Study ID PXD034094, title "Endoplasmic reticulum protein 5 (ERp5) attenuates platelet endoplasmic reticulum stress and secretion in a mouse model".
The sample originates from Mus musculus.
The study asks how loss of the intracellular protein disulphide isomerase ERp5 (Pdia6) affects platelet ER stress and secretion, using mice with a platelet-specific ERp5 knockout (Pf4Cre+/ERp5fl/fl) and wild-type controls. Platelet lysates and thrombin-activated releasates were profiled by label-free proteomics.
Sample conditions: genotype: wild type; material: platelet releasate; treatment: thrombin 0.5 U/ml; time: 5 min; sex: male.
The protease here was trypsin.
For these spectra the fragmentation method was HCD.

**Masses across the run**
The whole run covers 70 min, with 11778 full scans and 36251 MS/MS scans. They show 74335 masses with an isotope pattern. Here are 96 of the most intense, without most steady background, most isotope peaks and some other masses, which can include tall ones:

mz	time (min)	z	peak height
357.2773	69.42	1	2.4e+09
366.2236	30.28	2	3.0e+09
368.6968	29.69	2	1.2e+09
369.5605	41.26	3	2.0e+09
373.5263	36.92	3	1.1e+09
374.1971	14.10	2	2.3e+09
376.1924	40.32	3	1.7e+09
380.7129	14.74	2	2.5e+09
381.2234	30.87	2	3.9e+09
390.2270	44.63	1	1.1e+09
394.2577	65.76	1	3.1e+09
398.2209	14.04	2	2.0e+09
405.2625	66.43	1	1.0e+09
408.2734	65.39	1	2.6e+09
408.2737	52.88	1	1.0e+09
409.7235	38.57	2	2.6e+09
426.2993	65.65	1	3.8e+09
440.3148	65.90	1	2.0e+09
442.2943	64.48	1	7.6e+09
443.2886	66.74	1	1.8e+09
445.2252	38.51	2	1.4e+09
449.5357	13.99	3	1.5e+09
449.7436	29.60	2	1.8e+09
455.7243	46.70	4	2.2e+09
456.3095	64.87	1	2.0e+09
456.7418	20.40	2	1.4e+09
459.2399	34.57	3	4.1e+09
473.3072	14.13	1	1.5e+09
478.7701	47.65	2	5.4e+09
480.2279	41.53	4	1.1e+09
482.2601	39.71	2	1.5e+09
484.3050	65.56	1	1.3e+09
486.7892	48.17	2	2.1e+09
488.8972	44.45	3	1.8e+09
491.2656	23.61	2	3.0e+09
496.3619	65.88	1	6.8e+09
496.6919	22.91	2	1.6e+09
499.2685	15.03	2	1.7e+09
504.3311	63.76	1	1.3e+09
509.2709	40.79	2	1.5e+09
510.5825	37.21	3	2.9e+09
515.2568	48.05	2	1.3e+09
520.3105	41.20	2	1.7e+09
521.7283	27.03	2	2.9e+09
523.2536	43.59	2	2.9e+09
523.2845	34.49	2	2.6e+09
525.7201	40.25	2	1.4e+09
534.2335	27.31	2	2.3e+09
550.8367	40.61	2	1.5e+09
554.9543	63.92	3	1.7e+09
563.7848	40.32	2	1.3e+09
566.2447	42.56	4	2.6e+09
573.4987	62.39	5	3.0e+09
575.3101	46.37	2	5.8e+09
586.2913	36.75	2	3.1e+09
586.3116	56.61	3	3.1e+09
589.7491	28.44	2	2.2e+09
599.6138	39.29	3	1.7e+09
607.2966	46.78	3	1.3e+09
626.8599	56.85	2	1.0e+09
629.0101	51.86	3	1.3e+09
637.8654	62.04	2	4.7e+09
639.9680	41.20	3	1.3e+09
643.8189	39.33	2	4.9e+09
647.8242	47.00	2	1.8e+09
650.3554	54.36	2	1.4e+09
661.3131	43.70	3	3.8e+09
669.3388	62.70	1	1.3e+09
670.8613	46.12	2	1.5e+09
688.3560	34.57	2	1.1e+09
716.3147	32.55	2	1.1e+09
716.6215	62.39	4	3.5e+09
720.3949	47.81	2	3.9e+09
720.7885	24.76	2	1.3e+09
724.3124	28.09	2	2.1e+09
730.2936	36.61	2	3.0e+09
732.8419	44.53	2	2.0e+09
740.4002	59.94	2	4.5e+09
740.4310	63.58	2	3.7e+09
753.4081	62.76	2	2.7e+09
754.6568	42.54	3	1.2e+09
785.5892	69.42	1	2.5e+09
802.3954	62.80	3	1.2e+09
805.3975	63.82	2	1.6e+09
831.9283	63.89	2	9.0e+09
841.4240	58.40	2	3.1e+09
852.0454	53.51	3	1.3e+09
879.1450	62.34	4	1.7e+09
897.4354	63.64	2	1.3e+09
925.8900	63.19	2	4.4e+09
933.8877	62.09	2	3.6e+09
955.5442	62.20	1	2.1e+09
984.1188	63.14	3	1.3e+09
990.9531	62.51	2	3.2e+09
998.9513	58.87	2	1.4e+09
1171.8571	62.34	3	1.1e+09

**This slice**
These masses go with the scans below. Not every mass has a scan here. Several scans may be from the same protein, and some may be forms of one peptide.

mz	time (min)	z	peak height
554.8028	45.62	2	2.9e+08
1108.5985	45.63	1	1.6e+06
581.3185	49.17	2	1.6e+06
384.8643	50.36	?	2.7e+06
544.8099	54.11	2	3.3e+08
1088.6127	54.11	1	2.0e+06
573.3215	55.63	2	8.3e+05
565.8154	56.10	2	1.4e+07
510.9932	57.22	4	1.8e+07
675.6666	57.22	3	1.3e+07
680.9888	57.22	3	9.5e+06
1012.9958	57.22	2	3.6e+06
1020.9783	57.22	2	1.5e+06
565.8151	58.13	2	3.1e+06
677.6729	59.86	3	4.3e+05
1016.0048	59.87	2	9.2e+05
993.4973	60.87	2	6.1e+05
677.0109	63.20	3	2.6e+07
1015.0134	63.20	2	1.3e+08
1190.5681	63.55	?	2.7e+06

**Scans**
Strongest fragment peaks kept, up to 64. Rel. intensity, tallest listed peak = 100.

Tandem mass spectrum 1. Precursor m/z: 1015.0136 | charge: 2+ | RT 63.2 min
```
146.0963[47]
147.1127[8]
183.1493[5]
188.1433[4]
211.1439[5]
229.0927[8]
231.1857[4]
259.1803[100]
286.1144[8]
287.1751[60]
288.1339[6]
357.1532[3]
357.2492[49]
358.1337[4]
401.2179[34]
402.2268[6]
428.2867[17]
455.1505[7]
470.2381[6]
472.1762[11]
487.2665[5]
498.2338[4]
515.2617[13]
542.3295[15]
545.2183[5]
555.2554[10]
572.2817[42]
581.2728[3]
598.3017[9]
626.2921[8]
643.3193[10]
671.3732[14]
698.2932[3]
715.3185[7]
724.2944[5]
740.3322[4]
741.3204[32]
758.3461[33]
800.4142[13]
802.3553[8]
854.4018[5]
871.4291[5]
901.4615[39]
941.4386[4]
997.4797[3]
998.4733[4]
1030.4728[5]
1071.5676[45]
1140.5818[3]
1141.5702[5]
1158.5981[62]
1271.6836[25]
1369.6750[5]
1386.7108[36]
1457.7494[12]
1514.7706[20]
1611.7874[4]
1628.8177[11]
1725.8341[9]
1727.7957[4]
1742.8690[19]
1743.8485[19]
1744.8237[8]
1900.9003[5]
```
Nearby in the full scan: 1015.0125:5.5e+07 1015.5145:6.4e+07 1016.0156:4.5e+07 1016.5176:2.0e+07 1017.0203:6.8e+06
Proposed sequence: no confident match

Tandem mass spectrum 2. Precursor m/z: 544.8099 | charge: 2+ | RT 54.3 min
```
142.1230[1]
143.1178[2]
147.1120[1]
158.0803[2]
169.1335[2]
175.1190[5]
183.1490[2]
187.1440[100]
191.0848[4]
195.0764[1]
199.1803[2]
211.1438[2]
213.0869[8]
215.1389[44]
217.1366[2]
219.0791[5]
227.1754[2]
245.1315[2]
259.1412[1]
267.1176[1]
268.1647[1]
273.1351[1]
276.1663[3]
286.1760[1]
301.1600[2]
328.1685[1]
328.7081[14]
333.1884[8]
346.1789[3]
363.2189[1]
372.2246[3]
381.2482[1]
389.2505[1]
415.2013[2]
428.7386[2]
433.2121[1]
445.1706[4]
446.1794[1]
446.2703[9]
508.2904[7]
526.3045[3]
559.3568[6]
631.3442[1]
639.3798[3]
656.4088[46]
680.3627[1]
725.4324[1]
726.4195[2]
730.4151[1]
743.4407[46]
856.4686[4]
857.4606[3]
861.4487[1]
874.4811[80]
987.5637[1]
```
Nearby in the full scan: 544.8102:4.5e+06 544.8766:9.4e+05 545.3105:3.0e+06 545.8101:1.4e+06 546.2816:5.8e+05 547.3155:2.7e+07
Proposed sequence: TLMSPLGITR (0.99)
Protein: Alpha-1-antitrypsin 1-4 (Serpina1d, Q00897) (or a close relative)
Explained peaks:
175.1190 y1
276.1663 y2
389.2505 y3
446.2703 y4
559.3568 y5
656.4088 y6
328.7081 y6 2+
743.4407 y7
372.2246 y7 2+
874.4811 y8
987.5637 y9
215.1389 b2
346.1789 b3
433.2121 b4
259.1412 y2-NH3
639.3798 y6-NH3
725.4324 y7-H2O
726.4195 y7-NH3
363.2189 y7-H2O 2+
856.4686 y8-H2O
857.4606 y8-NH3
428.7386 y8-H2O 2+
328.1685 b3-H2O
415.2013 b4-H2O
187.1440 a2
183.1490 internal PL-CO
191.0848 internal MS-CO
211.1438 internal PL
217.1366 internal LM-CO
219.0791 internal MS
245.1315 internal LM
268.1647 internal PLG
381.2482 internal PLGI

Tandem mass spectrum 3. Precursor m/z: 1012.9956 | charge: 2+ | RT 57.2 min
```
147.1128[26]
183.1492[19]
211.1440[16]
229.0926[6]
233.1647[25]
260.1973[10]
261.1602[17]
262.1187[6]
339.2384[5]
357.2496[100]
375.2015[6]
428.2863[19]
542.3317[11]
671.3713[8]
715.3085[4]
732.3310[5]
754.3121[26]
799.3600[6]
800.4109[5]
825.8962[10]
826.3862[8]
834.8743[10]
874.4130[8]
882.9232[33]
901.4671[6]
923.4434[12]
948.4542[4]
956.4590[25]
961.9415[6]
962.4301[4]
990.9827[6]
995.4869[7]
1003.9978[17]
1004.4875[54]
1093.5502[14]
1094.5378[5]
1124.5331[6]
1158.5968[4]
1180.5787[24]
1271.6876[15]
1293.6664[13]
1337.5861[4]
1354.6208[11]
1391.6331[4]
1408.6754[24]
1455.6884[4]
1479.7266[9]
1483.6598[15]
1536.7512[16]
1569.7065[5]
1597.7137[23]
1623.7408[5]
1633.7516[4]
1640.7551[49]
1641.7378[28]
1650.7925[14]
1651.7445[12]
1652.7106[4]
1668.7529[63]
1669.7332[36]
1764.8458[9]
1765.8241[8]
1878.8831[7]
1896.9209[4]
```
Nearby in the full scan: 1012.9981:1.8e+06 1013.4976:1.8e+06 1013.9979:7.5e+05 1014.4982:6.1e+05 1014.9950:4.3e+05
Proposed sequence: IFNNGADLSGITEENAPLK plus a sodium ion in place of a proton (+21.982 Da), site not determined (0.90)
Protein: Alpha-1-antitrypsin 1-4 (Serpina1d, Q00897) (or a close relative)
Explained peaks:
147.1128 y1
260.1973 y2
357.2496 y3
428.2863 y4
542.3317 y5
671.3713 y6
800.4109 y7
901.4671 y8
1158.5968 y11
1271.6876 y12
1408.6754 y13
1479.7266 y14
1536.7512 y15
1650.7925 y16
825.8962 y16 2+
1764.8458 y17
882.9232 y17 2+
956.4590 y18 2+
261.1602 b2
375.2015 b3
754.3121 b7
1124.5331 b11
1354.6208 b13
1483.6598 b14
1597.7137 b15
1668.7529 b16
1765.8241 b17
1878.8831 b18
339.2384 y3-H2O
1633.7516 y16-NH3
874.4130 y17-NH3 2+
1337.5861 b13-NH3
1651.7445 b16-NH3
233.1647 a2
1569.7065 a15
1640.7551 a16
1003.9978 prec-H2O 2+
1004.4875 prec-NH3 2+
183.1492 internal PL-CO
211.1440 internal PL
229.0926 internal NN
262.1187 internal FN

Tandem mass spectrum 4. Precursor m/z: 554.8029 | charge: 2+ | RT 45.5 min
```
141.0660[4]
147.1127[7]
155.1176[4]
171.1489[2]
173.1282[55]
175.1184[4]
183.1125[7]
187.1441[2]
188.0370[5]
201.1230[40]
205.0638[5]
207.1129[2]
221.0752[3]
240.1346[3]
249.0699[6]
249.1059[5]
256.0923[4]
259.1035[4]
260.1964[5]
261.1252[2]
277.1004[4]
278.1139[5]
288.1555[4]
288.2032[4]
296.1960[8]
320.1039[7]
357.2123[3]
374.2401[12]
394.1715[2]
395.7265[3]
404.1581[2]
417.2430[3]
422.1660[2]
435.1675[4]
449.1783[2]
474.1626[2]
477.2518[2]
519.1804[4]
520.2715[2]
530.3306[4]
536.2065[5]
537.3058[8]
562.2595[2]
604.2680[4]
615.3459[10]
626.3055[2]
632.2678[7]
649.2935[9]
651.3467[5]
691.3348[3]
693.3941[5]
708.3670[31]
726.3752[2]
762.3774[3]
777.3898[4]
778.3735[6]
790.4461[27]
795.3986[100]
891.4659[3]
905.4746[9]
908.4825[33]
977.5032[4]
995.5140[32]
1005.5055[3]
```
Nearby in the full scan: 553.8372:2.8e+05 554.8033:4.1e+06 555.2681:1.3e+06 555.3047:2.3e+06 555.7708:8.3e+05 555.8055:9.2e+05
Proposed sequence: LSISGNYNLK (0.99)
Protein: Alpha-1-antitrypsin 1-4 (Serpina1d, Q00897)
Explained peaks:
147.1127 y1
260.1964 y2
374.2401 y3
537.3058 y4
651.3467 y5
708.3670 y6
795.3986 y7
908.4825 y8
995.5140 y9
201.1230 b2
357.2123 y3-NH3
520.2715 y4-NH3
691.3348 y6-NH3
777.3898 y7-H2O
778.3735 y7-NH3
977.5032 y9-H2O
183.1125 b2-H2O
296.1960 b3-H2O
173.1282 a2
259.1035 internal SGN
278.1139 internal NY
288.1555 internal SIS
422.1660 internal SGNY
449.1783 internal GNYN

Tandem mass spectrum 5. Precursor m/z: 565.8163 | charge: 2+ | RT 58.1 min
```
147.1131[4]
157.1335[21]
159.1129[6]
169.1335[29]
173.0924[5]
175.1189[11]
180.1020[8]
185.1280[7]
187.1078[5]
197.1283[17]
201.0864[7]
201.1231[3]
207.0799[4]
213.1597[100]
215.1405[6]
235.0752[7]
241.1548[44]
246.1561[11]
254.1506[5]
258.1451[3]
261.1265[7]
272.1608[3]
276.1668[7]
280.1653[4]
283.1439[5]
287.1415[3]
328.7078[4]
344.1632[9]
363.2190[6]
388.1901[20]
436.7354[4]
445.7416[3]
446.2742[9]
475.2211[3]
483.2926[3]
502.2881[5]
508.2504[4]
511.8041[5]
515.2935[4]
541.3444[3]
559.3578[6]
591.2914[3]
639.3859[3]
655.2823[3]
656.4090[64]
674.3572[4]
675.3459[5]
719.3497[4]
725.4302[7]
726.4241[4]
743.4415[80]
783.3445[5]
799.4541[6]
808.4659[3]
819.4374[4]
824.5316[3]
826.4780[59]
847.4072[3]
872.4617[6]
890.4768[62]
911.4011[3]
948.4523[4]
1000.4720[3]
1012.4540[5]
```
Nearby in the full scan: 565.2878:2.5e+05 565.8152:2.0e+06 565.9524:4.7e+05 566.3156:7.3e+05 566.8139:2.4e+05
Against scan 2, this peptide measures about 42.01 Da heavier. Shared peaks include scan 2's y1, y2, y4, y5, y6, y6 2+ and y7. Shifted by that mass: scan 2's b3 to 388.1901, b4 to 475.2211.
Proposed sequence: [+26.0157]-TLM[+15.9949]SPLGITR (0.60)
Protein: Alpha-1-antitrypsin 1-4 (Serpina1d, Q00897) (or a close relative), if the peptide is right
Explained peaks:
175.1189 y1
276.1668 y2
446.2742 y4
559.3578 y5
656.4090 y6
328.7078 y6 2+
743.4415 y7
890.4768 y8
445.7416 y8 2+
502.2881 y9 2+
241.1548 b2
388.1901 b3
475.2211 b4
541.3444 y5-H2O
639.3859 y6-NH3
725.4302 y7-H2O
363.2190 y7-H2O 2+
826.4780 y8-CH4SO
872.4617 y8-H2O
436.7354 y8-H2O 2+
213.1597 a2
197.1283 internal IT-H2O
207.0799 internal M[+15.9949]S-CO
215.1405 internal IT
235.0752 internal M[+15.9949]S
254.1506 internal GIT-H2O
261.1265 internal LM[+15.9949]
272.1608 internal GIT

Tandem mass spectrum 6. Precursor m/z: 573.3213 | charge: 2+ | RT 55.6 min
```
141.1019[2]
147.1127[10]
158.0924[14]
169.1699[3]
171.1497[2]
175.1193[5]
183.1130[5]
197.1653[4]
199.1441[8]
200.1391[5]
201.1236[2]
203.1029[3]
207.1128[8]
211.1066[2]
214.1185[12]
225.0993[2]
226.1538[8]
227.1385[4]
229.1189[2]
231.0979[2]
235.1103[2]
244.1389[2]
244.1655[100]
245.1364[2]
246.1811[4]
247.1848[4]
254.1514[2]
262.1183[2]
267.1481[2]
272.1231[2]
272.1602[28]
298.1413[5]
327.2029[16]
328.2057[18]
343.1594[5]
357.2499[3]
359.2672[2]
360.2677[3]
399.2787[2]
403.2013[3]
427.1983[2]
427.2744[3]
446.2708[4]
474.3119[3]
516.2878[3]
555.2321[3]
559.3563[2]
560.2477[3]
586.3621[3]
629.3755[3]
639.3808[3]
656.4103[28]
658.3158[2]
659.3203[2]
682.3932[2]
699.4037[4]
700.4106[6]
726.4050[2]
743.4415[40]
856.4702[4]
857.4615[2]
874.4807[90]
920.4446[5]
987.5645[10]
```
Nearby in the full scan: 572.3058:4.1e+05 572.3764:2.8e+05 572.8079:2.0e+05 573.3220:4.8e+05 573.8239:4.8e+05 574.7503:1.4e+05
Compared with scan 2, the neutral mass is about 57.02 Da heavier. Recurring here: that scan's y1, y4, y5, y6, y7, y8 and y9. Moved by the same mass: that scan's b2 to 272.1602, b3 to 403.2013.
Proposed sequence: [+57.0215]-TLMSPLGITR (0.75)
Protein: Alpha-1-antitrypsin 1-4 (Serpina1d, Q00897) (or a close relative), if the peptide is right
Explained peaks:
175.1193 y1
446.2708 y4
559.3563 y5
656.4103 y6
743.4415 y7
874.4807 y8
987.5645 y9
272.1602 b2
403.2013 b3
158.0924 y1-NH3
639.3808 y6-NH3
856.4702 y8-H2O
857.4615 y8-NH3
254.1514 b2-H2O
244.1655 a2

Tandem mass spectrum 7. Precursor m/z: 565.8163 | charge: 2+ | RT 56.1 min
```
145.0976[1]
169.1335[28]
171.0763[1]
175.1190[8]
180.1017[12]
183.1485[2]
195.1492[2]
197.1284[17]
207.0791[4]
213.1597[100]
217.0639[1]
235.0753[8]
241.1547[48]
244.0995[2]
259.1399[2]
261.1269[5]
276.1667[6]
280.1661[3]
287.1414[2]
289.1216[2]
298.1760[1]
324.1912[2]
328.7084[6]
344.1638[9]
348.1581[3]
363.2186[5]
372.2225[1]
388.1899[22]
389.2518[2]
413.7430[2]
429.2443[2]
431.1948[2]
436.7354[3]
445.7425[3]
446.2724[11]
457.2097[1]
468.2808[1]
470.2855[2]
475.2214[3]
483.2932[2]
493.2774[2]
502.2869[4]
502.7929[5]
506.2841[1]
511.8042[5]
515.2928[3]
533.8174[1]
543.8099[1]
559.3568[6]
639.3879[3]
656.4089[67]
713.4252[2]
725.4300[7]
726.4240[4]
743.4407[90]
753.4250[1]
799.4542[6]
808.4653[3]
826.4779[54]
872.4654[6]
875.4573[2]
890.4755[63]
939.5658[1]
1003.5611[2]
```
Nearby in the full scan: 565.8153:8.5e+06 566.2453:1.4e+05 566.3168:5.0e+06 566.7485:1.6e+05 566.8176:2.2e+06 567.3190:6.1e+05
Relative to scan 2, the neutral mass is about 42.01 Da heavier. Recurring here: scan 2's y2, y3, y4, y5, y6, y6 2+, y7 and y7 2+. Shifted by that mass: scan 2's b3 to 388.1899, b4 to 475.2214.
Proposed sequence: [+26.0157]-TLM[+15.9949]SPLGITR (0.75)
Protein: Alpha-1-antitrypsin 1-4 (Serpina1d, Q00897) (or a close relative), if the peptide is right
Explained peaks:
175.1190 y1
276.1667 y2
389.2518 y3
446.2724 y4
559.3568 y5
656.4089 y6
328.7084 y6 2+
743.4407 y7
372.2225 y7 2+
890.4755 y8
445.7425 y8 2+
1003.5611 y9
502.2869 y9 2+
241.1547 b2
388.1899 b3
475.2214 b4
259.1399 y2-NH3
429.2443 y4-NH3
639.3879 y6-NH3
725.4300 y7-H2O
363.2186 y7-H2O 2+
826.4779 y8-CH4SO
872.4654 y8-H2O
413.7430 y8-CH4SO 2+
436.7354 y8-H2O 2+
939.5658 y9-CH4SO
470.2855 y9-CH4SO 2+
493.2774 y9-H2O 2+
324.1912 b3-CH4SO
457.2097 b4-H2O
213.1597 a2
533.8174 prec-CH4SO 2+
207.0791 internal M[+15.9949]S-CO
217.0639 internal M[+15.9949]S-H2O
235.0753 internal M[+15.9949]S
261.1269 internal LM[+15.9949]
280.1661 internal SPL-H2O
298.1760 internal SPL
348.1581 internal LM[+15.9949]S
502.7929 y9 2+ 13C

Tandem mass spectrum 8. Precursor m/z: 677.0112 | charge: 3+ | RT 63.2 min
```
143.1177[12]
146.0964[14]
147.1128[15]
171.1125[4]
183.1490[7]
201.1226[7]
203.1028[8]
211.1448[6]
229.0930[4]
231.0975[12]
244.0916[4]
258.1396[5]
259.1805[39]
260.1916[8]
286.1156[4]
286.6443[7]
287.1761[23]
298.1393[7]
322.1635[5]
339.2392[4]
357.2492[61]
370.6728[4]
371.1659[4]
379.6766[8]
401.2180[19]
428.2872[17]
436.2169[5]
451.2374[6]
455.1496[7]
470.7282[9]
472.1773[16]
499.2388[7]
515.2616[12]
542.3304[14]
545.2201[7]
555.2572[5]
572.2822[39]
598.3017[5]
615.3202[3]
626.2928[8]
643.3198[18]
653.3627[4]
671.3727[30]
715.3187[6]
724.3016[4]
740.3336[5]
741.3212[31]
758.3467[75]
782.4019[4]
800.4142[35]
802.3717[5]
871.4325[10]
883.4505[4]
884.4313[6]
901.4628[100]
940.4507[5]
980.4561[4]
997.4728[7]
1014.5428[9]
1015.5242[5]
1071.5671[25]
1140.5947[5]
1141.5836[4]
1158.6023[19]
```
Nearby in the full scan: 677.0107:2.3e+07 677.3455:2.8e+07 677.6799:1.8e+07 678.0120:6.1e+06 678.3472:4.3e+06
Relative to scan 3, the neutral mass is about 4.04 Da heavier. Shared peaks include scan 3's y1, y3, y4, y5, y6, y7, y8 and y11. Moved by the same mass: scan 3's b7 to 758.3467.
Proposed sequence: [+26.0157]-IFNNGADLSGITEENAPLK (0.80)
Protein: Alpha-1-antitrypsin 1-4 (Serpina1d, Q00897) (or a close relative), if the peptide is right
Explained peaks:
147.1128 y1
357.2492 y3
428.2872 y4
542.3304 y5
671.3727 y6
800.4142 y7
901.4628 y8
451.2374 y8 2+
1014.5428 y9
1071.5671 y10
1158.6023 y11
287.1761 b2
401.2180 b3
515.2616 b4
572.2822 b5
643.3198 b6
758.3467 b7
871.4325 b8
339.2392 y3-H2O
653.3627 y6-H2O
782.4019 y7-H2O
883.4505 y8-H2O
884.4313 y8-NH3
1140.5947 y11-H2O
1141.5836 y11-NH3
555.2572 b5-NH3
626.2928 b6-NH3
740.3336 b7-H2O
741.3212 b7-NH3
940.4507 b9-H2O
997.4728 b10-H2O
259.1805 a2
143.1177 internal GI-CO
171.1125 internal GI
183.1490 internal PL-CO
201.1226 internal LS
203.1028 internal TE-CO
211.1448 internal PL
229.0930 internal NN
231.0975 internal TE
244.0916 internal EN
286.1156 internal NNG

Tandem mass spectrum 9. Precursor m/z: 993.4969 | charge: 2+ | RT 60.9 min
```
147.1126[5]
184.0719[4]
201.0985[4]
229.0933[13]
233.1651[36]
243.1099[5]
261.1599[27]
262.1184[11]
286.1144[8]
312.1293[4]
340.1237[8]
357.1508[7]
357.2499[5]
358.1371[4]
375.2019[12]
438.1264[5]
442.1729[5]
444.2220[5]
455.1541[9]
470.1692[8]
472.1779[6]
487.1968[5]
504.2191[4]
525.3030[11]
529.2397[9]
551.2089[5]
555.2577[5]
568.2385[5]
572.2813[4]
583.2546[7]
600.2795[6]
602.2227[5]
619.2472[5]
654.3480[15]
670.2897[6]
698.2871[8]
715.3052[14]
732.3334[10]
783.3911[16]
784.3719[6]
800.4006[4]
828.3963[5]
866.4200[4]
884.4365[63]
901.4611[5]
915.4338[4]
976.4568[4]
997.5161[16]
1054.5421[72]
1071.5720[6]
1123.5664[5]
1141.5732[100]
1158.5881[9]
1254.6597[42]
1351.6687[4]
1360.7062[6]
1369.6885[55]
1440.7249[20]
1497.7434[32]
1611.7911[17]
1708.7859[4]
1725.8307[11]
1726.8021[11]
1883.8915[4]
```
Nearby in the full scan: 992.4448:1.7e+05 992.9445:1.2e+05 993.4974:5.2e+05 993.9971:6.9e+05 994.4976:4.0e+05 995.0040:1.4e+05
Proposed sequence: no reliable match

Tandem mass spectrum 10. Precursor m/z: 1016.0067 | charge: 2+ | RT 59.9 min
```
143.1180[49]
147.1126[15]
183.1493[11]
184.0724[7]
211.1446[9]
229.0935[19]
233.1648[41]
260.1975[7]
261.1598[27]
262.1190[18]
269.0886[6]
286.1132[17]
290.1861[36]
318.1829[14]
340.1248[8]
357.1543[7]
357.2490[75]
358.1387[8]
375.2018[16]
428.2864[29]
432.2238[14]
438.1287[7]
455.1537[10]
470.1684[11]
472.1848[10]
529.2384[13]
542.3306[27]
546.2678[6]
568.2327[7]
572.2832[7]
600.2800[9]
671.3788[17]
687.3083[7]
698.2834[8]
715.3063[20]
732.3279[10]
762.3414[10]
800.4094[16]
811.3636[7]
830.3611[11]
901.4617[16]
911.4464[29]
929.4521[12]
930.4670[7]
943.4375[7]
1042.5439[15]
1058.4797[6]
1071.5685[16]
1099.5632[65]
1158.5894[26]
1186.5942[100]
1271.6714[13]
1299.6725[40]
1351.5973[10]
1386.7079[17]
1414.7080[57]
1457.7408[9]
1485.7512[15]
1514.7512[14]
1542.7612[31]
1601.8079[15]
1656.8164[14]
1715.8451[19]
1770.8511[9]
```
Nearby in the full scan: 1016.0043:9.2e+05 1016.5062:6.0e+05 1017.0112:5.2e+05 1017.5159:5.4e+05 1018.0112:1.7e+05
Relative to scan 3, this peptide measures about 6.02 Da heavier. The peaks in common include scan 3's b3, y1, y2, y3, y4, y5, y6 and y7. Shifted by that mass: scan 3's y13 to 1414.7080, y14 to 1485.7512, y15 to 1542.7612, y16 to 1656.8164, y17 to 1770.8511.
Proposed sequence: IFNNGADLSGIT[+27.9949]EENAPLK (0.85)
Protein: Alpha-1-antitrypsin 1-4 (Serpina1d, Q00897) (or a close relative)
Explained peaks:
147.1126 y1
260.1975 y2
357.2490 y3
428.2864 y4
542.3306 y5
671.3788 y6
800.4094 y7
929.4521 y8
1042.5439 y9
1099.5632 y10
1186.5942 y11
1299.6725 y12
1414.7080 y13
1485.7512 y14
1542.7612 y15
1656.8164 y16
1770.8511 y17
261.1598 b2
375.2018 b3
546.2678 b5
732.3279 b7
911.4464 y8-H2O
529.2384 b5-NH3
600.2800 b6-NH3
715.3063 b7-NH3
233.1648 a2
183.1493 internal PL-CO
211.1446 internal PL
229.0935 internal NN
262.1190 internal FN
286.1132 internal NNG
357.1543 internal NNGA
358.1387 internal NGAD

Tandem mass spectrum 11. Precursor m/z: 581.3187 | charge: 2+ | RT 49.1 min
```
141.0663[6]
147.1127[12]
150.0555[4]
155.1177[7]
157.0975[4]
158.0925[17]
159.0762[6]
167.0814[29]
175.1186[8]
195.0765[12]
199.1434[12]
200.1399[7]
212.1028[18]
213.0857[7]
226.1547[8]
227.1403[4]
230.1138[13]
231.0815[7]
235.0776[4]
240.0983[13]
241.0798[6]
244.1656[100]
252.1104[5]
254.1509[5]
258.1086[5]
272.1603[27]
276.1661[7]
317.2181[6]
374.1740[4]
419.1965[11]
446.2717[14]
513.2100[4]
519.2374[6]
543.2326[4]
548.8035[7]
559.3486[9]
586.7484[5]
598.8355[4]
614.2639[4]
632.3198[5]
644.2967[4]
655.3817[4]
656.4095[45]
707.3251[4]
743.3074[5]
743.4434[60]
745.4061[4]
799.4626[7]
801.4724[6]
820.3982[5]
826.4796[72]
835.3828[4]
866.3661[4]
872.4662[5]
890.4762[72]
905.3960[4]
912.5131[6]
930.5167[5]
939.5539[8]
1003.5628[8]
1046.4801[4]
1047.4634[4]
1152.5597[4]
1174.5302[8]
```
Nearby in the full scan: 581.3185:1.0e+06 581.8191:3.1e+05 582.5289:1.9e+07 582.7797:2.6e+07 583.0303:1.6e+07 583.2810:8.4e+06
Compared with scan 2, this peptide measures about 73.02 Da heavier. The peaks in common include scan 2's y1, y2, y4, y6 and y7. Shifted by that mass: that scan's b3 to 419.1965.
Proposed sequence: [+57.0215]-TLM[+15.9949]SPLGITR (0.80)
Protein: Alpha-1-antitrypsin 1-4 (Serpina1d, Q00897) (or a close relative), if the peptide is right
Explained peaks:
175.1186 y1
276.1661 y2
446.2717 y4
656.4095 y6
743.4434 y7
890.4762 y8
1003.5628 y9
159.0762 b1
272.1603 b2
419.1965 b3
158.0925 y1-NH3
826.4796 y8-CH4SO
872.4662 y8-H2O
254.1509 b2-H2O
244.1656 a2

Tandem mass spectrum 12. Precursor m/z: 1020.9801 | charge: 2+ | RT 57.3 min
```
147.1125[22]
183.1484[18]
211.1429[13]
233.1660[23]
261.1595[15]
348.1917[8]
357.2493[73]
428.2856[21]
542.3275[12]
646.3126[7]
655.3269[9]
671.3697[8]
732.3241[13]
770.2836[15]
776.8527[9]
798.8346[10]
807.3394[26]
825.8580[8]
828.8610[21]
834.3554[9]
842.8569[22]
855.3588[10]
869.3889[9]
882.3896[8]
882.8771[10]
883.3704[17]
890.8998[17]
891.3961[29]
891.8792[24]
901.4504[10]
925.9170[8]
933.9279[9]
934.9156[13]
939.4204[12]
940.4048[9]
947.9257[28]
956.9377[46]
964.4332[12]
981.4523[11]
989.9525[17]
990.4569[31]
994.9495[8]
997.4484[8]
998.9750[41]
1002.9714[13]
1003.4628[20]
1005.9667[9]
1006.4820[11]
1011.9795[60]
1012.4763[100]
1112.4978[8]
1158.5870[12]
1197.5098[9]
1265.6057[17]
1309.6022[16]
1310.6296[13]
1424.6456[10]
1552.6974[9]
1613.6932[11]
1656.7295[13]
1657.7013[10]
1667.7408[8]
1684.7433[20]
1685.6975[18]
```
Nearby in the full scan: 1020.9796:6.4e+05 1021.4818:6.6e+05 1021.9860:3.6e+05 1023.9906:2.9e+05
Compared with scan 10, the neutral mass is about 9.95 Da heavier. The peaks in common include scan 10's b2, y1, y3, y4, y5 and y6. Shifted by that mass: that scan's y13 to 1424.6456, y15 to 1552.6974.
Proposed sequence: IFNNGADLSGITEENAPLK + a calcium ion in place of two protons (+37.947 Da) (site open) (0.90)
Protein: Alpha-1-antitrypsin 1-4 (Serpina1d, Q00897) (or a close relative)
Explained peaks:
147.1125 y1
357.2493 y3
428.2856 y4
542.3275 y5
671.3697 y6
901.4504 y8
1158.5870 y11
1424.6456 y13
1552.6974 y15
776.8527 y15 2+
890.8998 y17 2+
964.4332 y18 2+
261.1595 b2
770.2836 b7
883.3704 b8
1613.6932 b15
1684.7433 b16
882.3896 y17-NH3 2+
233.1660 a2
855.3588 a8
1011.9795 prec-H2O 2+
1012.4763 prec-NH3 2+
183.1484 internal PL-CO
211.1429 internal PL
891.3961 y17 2+ 13C

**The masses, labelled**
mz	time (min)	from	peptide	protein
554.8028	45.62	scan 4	LSISGNYNLK	Serpina1d
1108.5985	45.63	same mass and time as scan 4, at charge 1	LSISGNYNLK	Serpina1d
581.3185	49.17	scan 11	[+57.0215]-TLM[+15.9949]SPLGITR (uncertain)	Serpina1d (or a close relative), if the peptide is right
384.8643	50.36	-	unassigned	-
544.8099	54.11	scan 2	TLMSPLGITR	Serpina1d (or a close relative)
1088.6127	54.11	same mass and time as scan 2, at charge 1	TLMSPLGITR	Serpina1d (or a close relative)
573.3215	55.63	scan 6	[+57.0215]-TLMSPLGITR (uncertain)	Serpina1d (or a close relative), if the peptide is right
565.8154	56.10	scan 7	[+26.0157]-TLM[+15.9949]SPLGITR (uncertain)	Serpina1d (or a close relative), if the peptide is right
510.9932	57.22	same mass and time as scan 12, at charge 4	IFNNGADLSGITEENAPLK with a calcium ion in place of two protons (+37.947 Da); the site is not settled	Serpina1d (or a close relative)
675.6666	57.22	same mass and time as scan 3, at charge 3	IFNNGADLSGITEENAPLK plus a sodium ion in place of a proton (+21.982 Da), site not determined	Serpina1d (or a close relative)
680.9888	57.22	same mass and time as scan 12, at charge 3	IFNNGADLSGITEENAPLK + a calcium ion in place of two protons (+37.947 Da) (site open)	Serpina1d (or a close relative)
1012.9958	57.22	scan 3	IFNNGADLSGITEENAPLK plus a sodium ion in place of a proton (+21.982 Da), site not determined	Serpina1d (or a close relative)
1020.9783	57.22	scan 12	IFNNGADLSGITEENAPLK with a calcium ion in place of two protons (+37.947 Da); the site is not settled	Serpina1d (or a close relative)
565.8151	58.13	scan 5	[+26.0157]-TLM[+15.9949]SPLGITR (uncertain)	Serpina1d (or a close relative), if the peptide is right
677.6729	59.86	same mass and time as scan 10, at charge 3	IFNNGADLSGIT[+27.9949]EENAPLK	Serpina1d (or a close relative)
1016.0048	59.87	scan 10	IFNNGADLSGIT[+27.9949]EENAPLK	Serpina1d (or a close relative)
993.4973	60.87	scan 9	unassigned	-
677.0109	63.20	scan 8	[+26.0157]-IFNNGADLSGITEENAPLK (uncertain)	Serpina1d (or a close relative), if the peptide is right
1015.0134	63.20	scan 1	unassigned	-
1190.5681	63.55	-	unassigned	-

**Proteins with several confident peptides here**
- Scans 2, 3, 4, 10 and 12: 3 peptides of Alpha-1-antitrypsin 1-4 (Serpina1d, Q00897). These scans cover residues 309-347 of its 413 residues. 2 of the peptides could also come from a close relative. Scans 5, 6, 7, 8 and 11 may belong here too.